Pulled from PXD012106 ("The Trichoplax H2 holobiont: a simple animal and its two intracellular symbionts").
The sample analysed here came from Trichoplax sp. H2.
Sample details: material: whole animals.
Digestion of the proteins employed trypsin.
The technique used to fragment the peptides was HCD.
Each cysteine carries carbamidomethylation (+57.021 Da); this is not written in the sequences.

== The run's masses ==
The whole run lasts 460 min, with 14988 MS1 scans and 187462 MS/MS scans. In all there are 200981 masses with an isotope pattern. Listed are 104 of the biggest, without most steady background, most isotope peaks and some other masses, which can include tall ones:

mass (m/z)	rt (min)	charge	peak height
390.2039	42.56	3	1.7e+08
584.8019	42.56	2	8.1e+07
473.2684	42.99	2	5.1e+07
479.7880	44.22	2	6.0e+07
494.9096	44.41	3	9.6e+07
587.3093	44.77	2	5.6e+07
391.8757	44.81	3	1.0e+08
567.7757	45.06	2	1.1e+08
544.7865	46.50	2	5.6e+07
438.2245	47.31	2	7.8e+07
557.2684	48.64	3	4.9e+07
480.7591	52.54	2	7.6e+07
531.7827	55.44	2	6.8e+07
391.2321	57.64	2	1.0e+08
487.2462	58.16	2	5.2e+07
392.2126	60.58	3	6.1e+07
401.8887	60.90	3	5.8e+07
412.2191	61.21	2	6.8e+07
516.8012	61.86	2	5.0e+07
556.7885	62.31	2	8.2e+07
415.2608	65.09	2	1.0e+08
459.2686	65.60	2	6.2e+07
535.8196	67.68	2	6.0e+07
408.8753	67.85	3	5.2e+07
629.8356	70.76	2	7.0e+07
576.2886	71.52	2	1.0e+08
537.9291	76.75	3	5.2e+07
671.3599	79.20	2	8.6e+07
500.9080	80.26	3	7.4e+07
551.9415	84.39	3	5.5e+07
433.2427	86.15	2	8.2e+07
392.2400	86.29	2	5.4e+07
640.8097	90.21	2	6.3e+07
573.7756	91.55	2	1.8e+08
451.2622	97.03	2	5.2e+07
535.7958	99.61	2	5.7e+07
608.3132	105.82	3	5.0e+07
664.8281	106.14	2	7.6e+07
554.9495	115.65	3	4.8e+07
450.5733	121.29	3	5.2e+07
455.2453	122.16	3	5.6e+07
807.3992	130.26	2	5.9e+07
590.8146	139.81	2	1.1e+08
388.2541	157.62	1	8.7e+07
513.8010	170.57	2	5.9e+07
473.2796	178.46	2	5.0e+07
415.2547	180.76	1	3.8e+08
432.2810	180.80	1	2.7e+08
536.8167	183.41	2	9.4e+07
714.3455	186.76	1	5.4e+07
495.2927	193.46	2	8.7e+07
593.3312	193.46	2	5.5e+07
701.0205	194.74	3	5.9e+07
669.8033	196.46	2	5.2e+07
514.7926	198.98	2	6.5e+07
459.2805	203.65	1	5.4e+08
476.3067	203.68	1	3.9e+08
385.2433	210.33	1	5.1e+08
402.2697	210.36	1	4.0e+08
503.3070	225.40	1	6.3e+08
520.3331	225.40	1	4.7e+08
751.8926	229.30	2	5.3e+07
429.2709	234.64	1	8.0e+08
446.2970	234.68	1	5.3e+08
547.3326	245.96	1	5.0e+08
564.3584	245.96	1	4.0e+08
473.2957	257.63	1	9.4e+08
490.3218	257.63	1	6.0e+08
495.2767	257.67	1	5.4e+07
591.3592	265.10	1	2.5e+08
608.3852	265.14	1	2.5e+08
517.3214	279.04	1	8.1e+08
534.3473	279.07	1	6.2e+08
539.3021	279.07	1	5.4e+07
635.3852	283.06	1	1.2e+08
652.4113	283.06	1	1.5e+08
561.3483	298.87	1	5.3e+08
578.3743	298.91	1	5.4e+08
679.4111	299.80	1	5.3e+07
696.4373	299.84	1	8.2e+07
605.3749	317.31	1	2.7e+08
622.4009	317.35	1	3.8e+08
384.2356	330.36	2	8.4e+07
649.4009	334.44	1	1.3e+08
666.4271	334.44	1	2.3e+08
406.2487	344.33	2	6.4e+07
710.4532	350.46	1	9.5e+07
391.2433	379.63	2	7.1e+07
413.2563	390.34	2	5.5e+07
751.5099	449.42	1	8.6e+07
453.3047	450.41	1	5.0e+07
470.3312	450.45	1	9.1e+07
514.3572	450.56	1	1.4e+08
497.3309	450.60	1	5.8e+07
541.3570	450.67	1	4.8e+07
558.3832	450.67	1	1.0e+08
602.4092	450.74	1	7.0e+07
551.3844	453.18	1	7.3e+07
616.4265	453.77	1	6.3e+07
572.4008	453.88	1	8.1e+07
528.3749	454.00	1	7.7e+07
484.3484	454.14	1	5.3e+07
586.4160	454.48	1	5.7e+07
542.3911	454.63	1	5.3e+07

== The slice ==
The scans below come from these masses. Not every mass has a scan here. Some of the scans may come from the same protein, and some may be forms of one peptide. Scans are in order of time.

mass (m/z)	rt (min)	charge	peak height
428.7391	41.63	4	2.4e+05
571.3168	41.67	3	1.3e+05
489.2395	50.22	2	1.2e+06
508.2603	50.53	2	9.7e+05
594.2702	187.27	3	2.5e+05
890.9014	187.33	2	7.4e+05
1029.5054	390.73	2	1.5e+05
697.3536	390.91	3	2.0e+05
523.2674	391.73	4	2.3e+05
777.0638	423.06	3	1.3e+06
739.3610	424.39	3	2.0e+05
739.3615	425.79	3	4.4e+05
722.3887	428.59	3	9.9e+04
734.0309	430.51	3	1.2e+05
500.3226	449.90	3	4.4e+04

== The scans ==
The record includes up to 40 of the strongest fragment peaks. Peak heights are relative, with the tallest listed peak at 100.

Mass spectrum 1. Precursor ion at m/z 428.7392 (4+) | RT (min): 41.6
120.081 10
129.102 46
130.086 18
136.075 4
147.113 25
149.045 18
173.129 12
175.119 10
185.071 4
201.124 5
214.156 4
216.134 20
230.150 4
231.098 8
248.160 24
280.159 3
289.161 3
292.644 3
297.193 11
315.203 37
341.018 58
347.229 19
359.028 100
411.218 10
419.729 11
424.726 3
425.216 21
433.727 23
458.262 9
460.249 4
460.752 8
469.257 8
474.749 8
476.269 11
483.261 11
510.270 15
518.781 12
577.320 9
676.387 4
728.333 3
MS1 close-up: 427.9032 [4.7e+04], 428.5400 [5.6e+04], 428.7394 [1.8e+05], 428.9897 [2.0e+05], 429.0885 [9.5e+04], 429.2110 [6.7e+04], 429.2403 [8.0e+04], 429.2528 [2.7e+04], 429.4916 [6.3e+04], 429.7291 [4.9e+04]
First choice: KKNEQTHVAVTEVTK
Confidence: secure, 99%
Close rivals: none
Source protein: Non-specific protein-tyrosine kinase (TRIADDRAFT_60255, B3S7Q6, Trichoplax adhaerens)
Annotated peaks:
120.081 10 unknown
129.102 46 b2++
130.086 18 y1-NH3
136.075 4 unknown
147.113 25 y1
149.045 18 unknown
173.129 12 int VT-CO
175.119 10 unknown
185.071 4 unknown
201.124 5 int VT
214.156 4 unknown
216.134 20 unknown
230.150 4 y2-H2O
231.098 8 int TE
248.160 24 y2
280.159 3 y5-H2O++
289.161 3 y5++
292.644 3 unknown
297.193 11 unknown
315.203 37 unknown
341.018 58 unknown
347.229 19 y3
359.028 100 unknown
411.218 10 unknown
419.729 11 unknown
424.726 3 b7-H2O++
425.216 21 b7-NH3++
433.727 23 b7++
458.262 9 y4-H2O
460.249 4 unknown
460.752 8 unknown
469.257 8 unknown
474.749 8 b8-NH3++
476.269 11 y4
483.261 11 b8++
510.270 15 b9-NH3++
518.781 12 b9++
577.320 9 y5
676.387 4 y6
728.333 3 unknown

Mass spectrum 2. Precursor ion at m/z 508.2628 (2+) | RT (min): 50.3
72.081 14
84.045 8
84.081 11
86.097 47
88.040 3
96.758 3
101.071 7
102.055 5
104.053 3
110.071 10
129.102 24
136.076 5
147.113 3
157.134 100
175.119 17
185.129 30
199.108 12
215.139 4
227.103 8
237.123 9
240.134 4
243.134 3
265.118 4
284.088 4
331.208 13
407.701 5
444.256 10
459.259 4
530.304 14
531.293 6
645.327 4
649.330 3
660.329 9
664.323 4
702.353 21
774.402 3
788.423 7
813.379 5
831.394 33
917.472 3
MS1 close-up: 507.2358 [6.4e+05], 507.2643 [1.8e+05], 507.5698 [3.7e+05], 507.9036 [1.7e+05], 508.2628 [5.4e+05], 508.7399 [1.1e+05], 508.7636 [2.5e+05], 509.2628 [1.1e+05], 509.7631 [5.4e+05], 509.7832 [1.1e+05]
First choice: AIEGDAQGVR
Confidence: secure, 99%
Close rivals: none
Source protein: Peptidase M14 domain-containing protein (TRIADDRAFT_55803, B3RVW8, Trichoplax adhaerens)
Annotated peaks:
72.081 14 imm(V)
84.045 8 imm(E-H2O)
84.081 11 unknown
86.097 47 imm(L/I)
88.040 3 imm(D)
96.758 3 unknown
101.071 7 imm(Q)
102.055 5 imm(E)
104.053 3 unknown
110.071 10 unknown
129.102 24 unknown
136.076 5 unknown
147.113 3 unknown
157.134 100 a2
175.119 17 y1
185.129 30 b2
199.108 12 unknown
215.139 4 int IE-CO
227.103 8 unknown
237.123 9 unknown
240.134 4 unknown
243.134 3 int IE
265.118 4 unknown
284.088 4 unknown
331.208 13 y3
407.701 5 unknown
444.256 10 unknown
459.259 4 unknown
530.304 14 y5
531.293 6 unknown
645.327 4 y6
649.330 3 unknown
660.329 9 unknown
664.323 4 unknown
702.353 21 y7
774.402 3 unknown
788.423 7 unknown
813.379 5 y8-H2O
831.394 33 y8
917.472 3 unknown

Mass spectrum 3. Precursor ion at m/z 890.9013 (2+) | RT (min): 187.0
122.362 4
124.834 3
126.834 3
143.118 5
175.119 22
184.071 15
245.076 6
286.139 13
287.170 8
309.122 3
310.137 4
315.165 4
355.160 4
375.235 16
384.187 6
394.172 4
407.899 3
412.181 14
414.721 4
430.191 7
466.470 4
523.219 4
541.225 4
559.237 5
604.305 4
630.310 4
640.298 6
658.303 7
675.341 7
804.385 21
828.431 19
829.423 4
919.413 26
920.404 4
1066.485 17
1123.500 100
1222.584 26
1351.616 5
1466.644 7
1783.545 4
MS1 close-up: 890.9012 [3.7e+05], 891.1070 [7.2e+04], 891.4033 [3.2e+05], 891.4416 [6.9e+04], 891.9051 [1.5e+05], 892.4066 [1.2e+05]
First choice: GSGLDEVGFDEANDTVR
Confidence: secure, 99%
Close rivals: none
Source protein: GDP-mannose 4,6 dehydratase (TRIADDRAFT_50808, B3S7D6, Trichoplax adhaerens)
Annotated peaks:
122.362 4 unknown
124.834 3 unknown
126.834 3 unknown
143.118 5 unknown
175.119 22 y1
184.071 15 b3-H2O
245.076 6 int DE
286.139 13 int GLD
287.170 8 a4
309.122 3 unknown
310.137 4 unknown
315.165 4 b4
355.160 4 unknown
375.235 16 y3
384.187 6 unknown
394.172 4 unknown
407.899 3 unknown
412.181 14 b5-H2O
414.721 4 unknown
430.191 7 b5
466.470 4 unknown
523.219 4 unknown
541.225 4 b6-H2O
559.237 5 b6
604.305 4 y5
630.310 4 a7
640.298 6 b7-H2O
658.303 7 b7
675.341 7 y6
804.385 21 y7
828.431 19 unknown
829.423 4 unknown
919.413 26 y8
920.404 4 unknown
1066.485 17 y9
1123.500 100 y10
1222.584 26 y11
1351.616 5 y12
1466.644 7 y13
1783.545 4 unknown

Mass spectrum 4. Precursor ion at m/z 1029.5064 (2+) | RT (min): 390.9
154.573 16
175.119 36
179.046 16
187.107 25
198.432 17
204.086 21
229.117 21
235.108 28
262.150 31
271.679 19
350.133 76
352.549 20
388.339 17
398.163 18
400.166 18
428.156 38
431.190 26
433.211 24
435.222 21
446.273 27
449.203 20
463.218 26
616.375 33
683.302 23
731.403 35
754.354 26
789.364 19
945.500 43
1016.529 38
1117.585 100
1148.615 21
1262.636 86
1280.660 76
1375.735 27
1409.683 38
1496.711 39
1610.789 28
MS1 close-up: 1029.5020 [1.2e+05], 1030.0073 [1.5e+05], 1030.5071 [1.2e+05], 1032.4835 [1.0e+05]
First choice: VSFDLSEYTADVDAVGTLR
Confidence: secure, 99%
Close rivals: none
Source protein: GDP-mannose 4,6 dehydratase (TRIADDRAFT_50808, B3S7D6, Trichoplax adhaerens)
Annotated peaks:
154.573 16 unknown
175.119 36 y1
179.046 16 unknown
187.107 25 b2
198.432 17 unknown
204.086 21 unknown
229.117 21 int DL
235.108 28 int SF
262.150 31 unknown
271.679 19 unknown
350.133 76 int SFD
352.549 20 unknown
388.339 17 unknown
398.163 18 unknown
400.166 18 unknown
428.156 38 unknown
431.190 26 b4-H2O
433.211 24 unknown
435.222 21 unknown
446.273 27 y4
449.203 20 b4
463.218 26 int SFDL
616.375 33 y6
683.302 23 unknown
731.403 35 y7
754.354 26 unknown
789.364 19 unknown
945.500 43 y9
1016.529 38 y10
1117.585 100 y11
1148.615 21 unknown
1262.636 86 y12-H2O
1280.660 76 y12
1375.735 27 unknown
1409.683 38 y13
1496.711 39 y14
1610.789 28 unknown

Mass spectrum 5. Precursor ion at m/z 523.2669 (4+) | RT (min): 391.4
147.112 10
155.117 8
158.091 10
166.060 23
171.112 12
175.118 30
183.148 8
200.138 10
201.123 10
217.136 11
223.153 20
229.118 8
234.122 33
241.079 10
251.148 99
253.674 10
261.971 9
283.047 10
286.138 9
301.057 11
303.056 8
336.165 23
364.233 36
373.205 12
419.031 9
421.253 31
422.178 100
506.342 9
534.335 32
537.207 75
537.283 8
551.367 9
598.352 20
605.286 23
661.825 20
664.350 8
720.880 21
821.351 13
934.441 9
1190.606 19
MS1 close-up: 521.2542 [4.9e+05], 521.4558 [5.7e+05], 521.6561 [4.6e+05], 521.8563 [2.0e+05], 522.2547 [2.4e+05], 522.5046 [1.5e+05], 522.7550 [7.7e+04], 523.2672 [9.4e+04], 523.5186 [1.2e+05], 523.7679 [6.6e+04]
First choice: IHLGLQEEVHLGNIDSCR
Confidence: secure, 99%
Close rivals: none
Source protein: GDP-mannose 4,6 dehydratase (TRIADDRAFT_50808, B3S7D6, Trichoplax adhaerens)
Annotated peaks:
147.112 10 unknown
155.117 8 unknown
158.091 10 y1-NH3
166.060 23 unknown
171.112 12 int LG
175.118 30 y1
183.148 8 unknown
200.138 10 unknown
201.123 10 int EV-CO
217.136 11 unknown
223.153 20 a2
229.118 8 int EV
234.122 33 unknown
241.079 10 unknown
251.148 99 b2
253.674 10 unknown
261.971 9 unknown
283.047 10 unknown
286.138 9 unknown
301.057 11 unknown
303.056 8 unknown
336.165 23 unknown
364.233 36 b3
373.205 12 unknown
419.031 9 unknown
421.253 31 b4
422.178 100 y3
506.342 9 a5
534.335 32 b5
537.207 75 y4
537.283 8 unknown
551.367 9 unknown
598.352 20 unknown
605.286 23 unknown
661.825 20 unknown
664.350 8 unknown
720.880 21 b13++
821.351 13 y7
934.441 9 y8
1190.606 19 unknown

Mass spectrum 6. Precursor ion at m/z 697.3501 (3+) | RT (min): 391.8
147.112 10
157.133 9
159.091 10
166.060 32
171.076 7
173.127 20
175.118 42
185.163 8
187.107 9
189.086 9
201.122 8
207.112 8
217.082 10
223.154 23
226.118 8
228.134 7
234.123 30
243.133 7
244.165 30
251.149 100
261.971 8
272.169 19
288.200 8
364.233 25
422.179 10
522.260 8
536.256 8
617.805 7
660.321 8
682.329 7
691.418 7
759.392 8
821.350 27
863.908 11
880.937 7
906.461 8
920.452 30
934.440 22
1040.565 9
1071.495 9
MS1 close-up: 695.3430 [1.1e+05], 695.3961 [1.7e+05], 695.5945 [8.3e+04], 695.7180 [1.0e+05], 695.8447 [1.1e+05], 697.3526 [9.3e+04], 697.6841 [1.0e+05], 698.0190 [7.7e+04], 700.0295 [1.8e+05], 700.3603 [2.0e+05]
Same neutral mass as scan 5, at another charge and at about the same time. The peaks in common include that scan's b2, b3, y1, y3, y7 and y8.
First choice: IHLGLQEEVHLGNIDSCR
Confidence: probable, 90%
Close rivals: none
Source protein: GDP-mannose 4,6 dehydratase (TRIADDRAFT_50808, B3S7D6, Trichoplax adhaerens)
Annotated peaks:
147.112 10 unknown
157.133 9 unknown
159.091 10 unknown
166.060 32 unknown
171.076 7 unknown
173.127 20 unknown
175.118 42 y1
185.163 8 unknown
187.107 9 unknown
189.086 9 unknown
201.122 8 unknown
207.112 8 unknown
217.082 10 unknown
223.154 23 a2
226.118 8 unknown
228.134 7 int NI
234.123 30 unknown
243.133 7 unknown
244.165 30 unknown
251.149 100 b2
261.971 8 unknown
272.169 19 unknown
288.200 8 unknown
364.233 25 b3
422.179 10 y3
522.260 8 unknown
536.256 8 y9++
617.805 7 unknown
660.321 8 unknown
682.329 7 unknown
691.418 7 unknown
759.392 8 unknown
821.350 27 y7
863.908 11 y15++
880.937 7 unknown
906.461 8 unknown
920.452 30 y16++
934.440 22 y8
1040.565 9 unknown
1071.495 9 y9

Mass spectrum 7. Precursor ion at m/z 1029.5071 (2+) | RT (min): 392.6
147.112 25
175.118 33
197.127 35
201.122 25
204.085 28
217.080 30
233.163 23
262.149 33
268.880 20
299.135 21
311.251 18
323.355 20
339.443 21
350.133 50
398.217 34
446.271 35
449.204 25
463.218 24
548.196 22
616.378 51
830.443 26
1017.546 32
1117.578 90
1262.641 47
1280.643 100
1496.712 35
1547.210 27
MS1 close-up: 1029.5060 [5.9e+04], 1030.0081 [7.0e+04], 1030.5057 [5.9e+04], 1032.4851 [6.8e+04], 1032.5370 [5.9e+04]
Same precursor as scan 4, but 2 min later. Recurring here: scan 4's b4, y1, y4, y6, y11, y12 and y14.
First choice: VSFDLSEYTADVDAVGTLR
Confidence: probable, 90%
Close rivals: none
Source protein: GDP-mannose 4,6 dehydratase (TRIADDRAFT_50808, B3S7D6, Trichoplax adhaerens)
Annotated peaks:
147.112 25 unknown
175.118 33 y1
197.127 35 unknown
201.122 25 int LS
204.085 28 unknown
217.080 30 int SE
233.163 23 unknown
262.149 33 unknown
268.880 20 unknown
299.135 21 unknown
311.251 18 unknown
323.355 20 unknown
339.443 21 unknown
350.133 50 int SFD
398.217 34 unknown
446.271 35 y4
449.204 25 b4
463.218 24 int SFDL
548.196 22 unknown
616.378 51 y6
830.443 26 unknown
1017.546 32 unknown
1117.578 90 y11
1262.641 47 y12-H2O
1280.643 100 y12
1496.712 35 y14
1547.210 27 unknown

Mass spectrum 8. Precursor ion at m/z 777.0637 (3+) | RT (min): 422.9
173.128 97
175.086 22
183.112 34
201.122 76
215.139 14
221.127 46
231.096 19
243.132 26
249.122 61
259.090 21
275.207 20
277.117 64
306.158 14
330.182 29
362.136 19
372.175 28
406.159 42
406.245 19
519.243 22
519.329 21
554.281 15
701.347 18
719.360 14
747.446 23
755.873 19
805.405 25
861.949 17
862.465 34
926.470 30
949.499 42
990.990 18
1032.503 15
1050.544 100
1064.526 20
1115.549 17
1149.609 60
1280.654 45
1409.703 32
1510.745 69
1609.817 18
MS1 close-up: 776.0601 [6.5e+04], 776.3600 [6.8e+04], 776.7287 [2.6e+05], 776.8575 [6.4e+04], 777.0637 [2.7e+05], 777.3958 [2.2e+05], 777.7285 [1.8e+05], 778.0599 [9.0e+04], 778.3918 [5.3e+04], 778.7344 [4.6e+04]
First choice: VTFEELVTEMVTSDVELMKK picked at isotope +1
Confidence: secure, 99%
Close rivals: none
Source protein: GDP-mannose 4,6 dehydratase (TRIADDRAFT_50808, B3S7D6, Trichoplax adhaerens)
Annotated peaks:
173.128 97 a2
175.086 22 unknown
183.112 34 b2-H2O
201.122 76 b2
215.139 14 int EL-CO
221.127 46 int TF-CO
231.096 19 int TE
243.132 26 int EL
249.122 61 int TF
259.090 21 int EE
275.207 20 y2
277.117 64 int FE
306.158 14 unknown
330.182 29 b3-H2O
362.136 19 int TEM
372.175 28 int EEL
406.159 42 int FEE
406.245 19 y3
519.243 22 int FEEL
519.329 21 y4
554.281 15 unknown
701.347 18 b6-H2O
719.360 14 b6
747.446 23 y6
755.873 19 y13++
805.405 25 y14++
861.949 17 y15++
862.465 34 y7
926.470 30 y16++
949.499 42 y8
990.990 18 y17++
1032.503 15 unknown
1050.544 100 y9
1064.526 20 y18++
1115.549 17 unknown
1149.609 60 y10
1280.654 45 y11
1409.703 32 y12
1510.745 69 y13
1609.817 18 y14

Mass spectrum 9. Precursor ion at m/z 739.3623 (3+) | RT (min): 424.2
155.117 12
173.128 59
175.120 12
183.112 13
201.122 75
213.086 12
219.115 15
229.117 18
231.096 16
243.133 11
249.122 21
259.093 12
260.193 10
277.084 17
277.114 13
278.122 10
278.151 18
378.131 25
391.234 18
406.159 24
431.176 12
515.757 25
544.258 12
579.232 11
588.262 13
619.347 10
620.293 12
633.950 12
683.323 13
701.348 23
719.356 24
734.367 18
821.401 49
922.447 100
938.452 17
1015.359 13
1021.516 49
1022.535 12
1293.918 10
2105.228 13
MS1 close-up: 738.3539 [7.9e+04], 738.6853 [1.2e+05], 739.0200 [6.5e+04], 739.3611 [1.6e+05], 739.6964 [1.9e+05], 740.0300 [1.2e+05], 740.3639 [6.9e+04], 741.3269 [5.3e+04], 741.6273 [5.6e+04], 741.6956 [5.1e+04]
First choice: VTFEELVTEM[Oxidation]VTSDVELMK
Confidence: secure, 99%
Close rivals: none
Source protein: GDP-mannose 4,6 dehydratase (TRIADDRAFT_50808, B3S7D6, Trichoplax adhaerens)
Annotated peaks:
155.117 12 unknown
173.128 59 a2
175.120 12 unknown
183.112 13 b2-H2O
201.122 75 b2
213.086 12 int TE-H2O
219.115 15 unknown
229.117 18 int VE
231.096 16 int TE
243.133 11 int EL
249.122 21 int TF
259.093 12 unknown
260.193 10 unknown
277.084 17 int EM[Oxidation]
277.114 13 int FE
278.122 10 unknown
278.151 18 y2
378.131 25 int TEM[Oxidation]
391.234 18 y3
406.159 24 int FEE
431.176 12 int SDVE
515.757 25 unknown
544.258 12 unknown
579.232 11 unknown
588.262 13 b5-H2O
619.347 10 y5
620.293 12 unknown
633.950 12 unknown
683.323 13 unknown
701.348 23 b6-H2O
719.356 24 b6
734.367 18 y6
821.401 49 y7
922.447 100 y8
938.452 17 unknown
1015.359 13 unknown
1021.516 49 y9
1022.535 12 unknown
1293.918 10 unknown
2105.228 13 unknown

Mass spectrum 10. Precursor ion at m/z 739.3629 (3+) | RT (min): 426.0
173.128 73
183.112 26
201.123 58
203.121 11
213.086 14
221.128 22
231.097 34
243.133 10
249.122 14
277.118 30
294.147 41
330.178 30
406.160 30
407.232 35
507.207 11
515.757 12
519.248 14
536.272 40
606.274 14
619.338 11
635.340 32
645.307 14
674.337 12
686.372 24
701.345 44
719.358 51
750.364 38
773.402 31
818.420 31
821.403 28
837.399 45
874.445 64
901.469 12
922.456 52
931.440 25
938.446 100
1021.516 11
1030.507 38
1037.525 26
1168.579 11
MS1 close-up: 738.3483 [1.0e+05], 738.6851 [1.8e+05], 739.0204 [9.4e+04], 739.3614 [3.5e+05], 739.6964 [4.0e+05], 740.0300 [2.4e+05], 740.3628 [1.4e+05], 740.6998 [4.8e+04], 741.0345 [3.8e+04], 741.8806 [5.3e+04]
First choice: VTFEELVTEMVTSDVELM[Oxidation]K
Confidence: secure, 99%
Close rivals: none
Source protein: GDP-mannose 4,6 dehydratase (TRIADDRAFT_50808, B3S7D6, Trichoplax adhaerens)
Annotated peaks:
173.128 73 a2
183.112 26 b2-H2O
201.123 58 b2
203.121 11 unknown
213.086 14 int TE-H2O
221.128 22 int TF-CO
231.097 34 int TE
243.133 10 int EL
249.122 14 int TF
277.118 30 y2-NH3
294.147 41 y2
330.178 30 b3-H2O
406.160 30 int FEE
407.232 35 y3
507.207 11 int TFEE
515.757 12 unknown
519.248 14 y4-NH3
536.272 40 y4
606.274 14 b5
619.338 11 unknown
635.340 32 y5
645.307 14 unknown
674.337 12 unknown
686.372 24 y6-CH4SO
701.345 44 b6-H2O
719.358 51 b6
750.364 38 y6
773.402 31 y7-CH4SO
818.420 31 b7
821.403 28 unknown
837.399 45 y7
874.445 64 y8-CH4SO
901.469 12 b8-H2O
922.456 52 unknown
931.440 25 unknown
938.446 100 y8
1021.516 11 unknown
1030.507 38 b9-H2O
1037.525 26 y9
1168.579 11 unknown

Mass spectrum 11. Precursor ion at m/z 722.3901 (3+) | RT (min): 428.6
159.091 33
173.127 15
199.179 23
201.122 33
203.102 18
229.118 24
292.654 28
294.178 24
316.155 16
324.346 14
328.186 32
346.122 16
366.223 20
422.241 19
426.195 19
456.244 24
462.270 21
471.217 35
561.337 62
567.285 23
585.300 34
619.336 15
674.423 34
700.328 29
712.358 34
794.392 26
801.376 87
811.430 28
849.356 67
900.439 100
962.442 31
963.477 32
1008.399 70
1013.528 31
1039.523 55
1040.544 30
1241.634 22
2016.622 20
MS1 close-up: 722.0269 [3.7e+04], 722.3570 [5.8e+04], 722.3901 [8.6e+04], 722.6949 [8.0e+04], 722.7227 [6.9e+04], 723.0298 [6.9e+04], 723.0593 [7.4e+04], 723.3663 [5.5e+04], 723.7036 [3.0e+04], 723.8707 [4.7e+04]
First choice: QDNLIQVLDILVTDYQFK
Confidence: secure, 99%
Close rivals: none
Source protein: Non-specific protein-tyrosine kinase (TRIADDRAFT_60255, B3S7Q6, Trichoplax adhaerens)
Annotated peaks:
159.091 33 unknown
173.127 15 int VT-CO
199.179 23 unknown
201.122 33 int VT
203.102 18 unknown
229.118 24 int LD
292.654 28 unknown
294.178 24 y2
316.155 16 unknown
324.346 14 unknown
328.186 32 int VLD
346.122 16 unknown
366.223 20 unknown
422.241 19 y3
426.195 19 unknown
456.244 24 int DNLI
462.270 21 unknown
471.217 35 b4
561.337 62 unknown
567.285 23 unknown
585.300 34 y4
619.336 15 unknown
674.423 34 unknown
700.328 29 y5
712.358 34 b6
794.392 26 b7-NH3
801.376 87 y6
811.430 28 b7
849.356 67 unknown
900.439 100 y7
962.442 31 unknown
963.477 32 unknown
1008.399 70 unknown
1013.528 31 y8
1039.523 55 b9
1040.544 30 unknown
1241.634 22 y10
2016.622 20 unknown

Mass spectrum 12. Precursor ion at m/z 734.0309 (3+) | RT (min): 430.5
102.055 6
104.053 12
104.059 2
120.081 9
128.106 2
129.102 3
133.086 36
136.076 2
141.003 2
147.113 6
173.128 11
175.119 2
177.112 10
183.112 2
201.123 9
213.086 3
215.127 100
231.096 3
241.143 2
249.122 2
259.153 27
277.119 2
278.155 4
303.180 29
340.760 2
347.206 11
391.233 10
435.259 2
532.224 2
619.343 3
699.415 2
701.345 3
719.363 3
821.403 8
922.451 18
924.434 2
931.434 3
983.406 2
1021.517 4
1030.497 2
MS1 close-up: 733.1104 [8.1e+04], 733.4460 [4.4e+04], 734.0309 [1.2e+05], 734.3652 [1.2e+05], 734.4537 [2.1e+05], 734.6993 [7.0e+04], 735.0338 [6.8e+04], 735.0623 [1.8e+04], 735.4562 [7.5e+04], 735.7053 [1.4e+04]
Compared with scan 9, the neutral mass is about 15.99 Da lighter. Recurring here: that scan's b2, b6, y2, y3, y5, y7, y8 and y9.
First choice: VTFEELVTEMVTSDVELMK
Confidence: secure, 99%
Close rivals: none
Source protein: GDP-mannose 4,6 dehydratase (TRIADDRAFT_50808, B3S7D6, Trichoplax adhaerens)
Annotated peaks:
102.055 6 imm(E)
104.053 12 imm(M)
104.059 2 unknown
120.081 9 imm(F)
128.106 2 unknown
129.102 3 y1-H2O
133.086 36 unknown
136.076 2 unknown
141.003 2 unknown
147.113 6 y1
173.128 11 a2
175.119 2 unknown
177.112 10 unknown
183.112 2 b2-H2O
201.123 9 b2
213.086 3 unknown
215.127 100 unknown
231.096 3 unknown
241.143 2 unknown
249.122 2 unknown
259.153 27 unknown
277.119 2 unknown
278.155 4 y2
303.180 29 unknown
340.760 2 unknown
347.206 11 unknown
391.233 10 y3
435.259 2 unknown
532.224 2 unknown
619.343 3 y5
699.415 2 unknown
701.345 3 b6-H2O
719.363 3 b6
821.403 8 y7
922.451 18 y8
924.434 2 unknown
931.434 3 unknown
983.406 2 unknown
1021.517 4 y9
1030.497 2 b9-H2O

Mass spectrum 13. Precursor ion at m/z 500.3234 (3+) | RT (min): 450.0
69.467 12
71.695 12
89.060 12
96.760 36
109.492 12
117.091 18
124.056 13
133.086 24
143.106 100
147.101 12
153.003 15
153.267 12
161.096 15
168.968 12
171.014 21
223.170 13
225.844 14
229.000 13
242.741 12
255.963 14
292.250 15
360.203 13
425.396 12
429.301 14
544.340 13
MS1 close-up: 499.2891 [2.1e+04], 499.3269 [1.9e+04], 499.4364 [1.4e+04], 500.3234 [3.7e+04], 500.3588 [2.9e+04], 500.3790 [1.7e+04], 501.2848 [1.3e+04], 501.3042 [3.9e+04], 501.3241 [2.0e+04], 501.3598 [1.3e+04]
First choice: not identified

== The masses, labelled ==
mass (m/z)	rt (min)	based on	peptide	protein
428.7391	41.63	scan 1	KKNEQTHVAVTEVTK	Non-specific protein-tyrosine kinase (B3S7Q6)
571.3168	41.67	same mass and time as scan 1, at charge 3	KKNEQTHVAVTEVTK	Non-specific protein-tyrosine kinase (B3S7Q6)
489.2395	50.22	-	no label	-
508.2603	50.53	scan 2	AIEGDAQGVR	Peptidase M14 domain-containing protein (B3RVW8)
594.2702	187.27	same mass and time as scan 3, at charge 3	GSGLDEVGFDEANDTVR	GDP-mannose 4,6 dehydratase (B3S7D6)
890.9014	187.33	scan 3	GSGLDEVGFDEANDTVR	GDP-mannose 4,6 dehydratase (B3S7D6)
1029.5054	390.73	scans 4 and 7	VSFDLSEYTADVDAVGTLR	GDP-mannose 4,6 dehydratase (B3S7D6)
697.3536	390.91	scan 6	IHLGLQEEVHLGNIDSCR	GDP-mannose 4,6 dehydratase (B3S7D6)
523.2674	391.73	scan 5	IHLGLQEEVHLGNIDSCR	GDP-mannose 4,6 dehydratase (B3S7D6)
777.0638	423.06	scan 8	VTFEELVTEMVTSDVELMKK picked at isotope +1	GDP-mannose 4,6 dehydratase (B3S7D6)
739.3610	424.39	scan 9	VTFEELVTEM[Oxidation]VTSDVELMK	GDP-mannose 4,6 dehydratase (B3S7D6)
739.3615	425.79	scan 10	VTFEELVTEMVTSDVELM[Oxidation]K	GDP-mannose 4,6 dehydratase (B3S7D6)
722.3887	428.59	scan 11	QDNLIQVLDILVTDYQFK	Non-specific protein-tyrosine kinase (B3S7Q6)
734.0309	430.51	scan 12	VTFEELVTEMVTSDVELMK	GDP-mannose 4,6 dehydratase (B3S7D6)
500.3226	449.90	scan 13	no label	-

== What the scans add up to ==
- Scans 1 and 11: 2 peptides of Non-specific protein-tyrosine kinase (TRIADDRAFT_60255, B3S7Q6, Trichoplax adhaerens). These scans cover residues 267-281 and 300-317 of its 394 residues.
- Scans 3, 4, 5, 6, 7, 8, 9, 10 and 12: 5 peptides of GDP-mannose 4,6 dehydratase (TRIADDRAFT_50808, B3S7D6, Trichoplax adhaerens). These scans cover residues 103-121, 217-234, 287-303 and 336-355 of its 359 residues.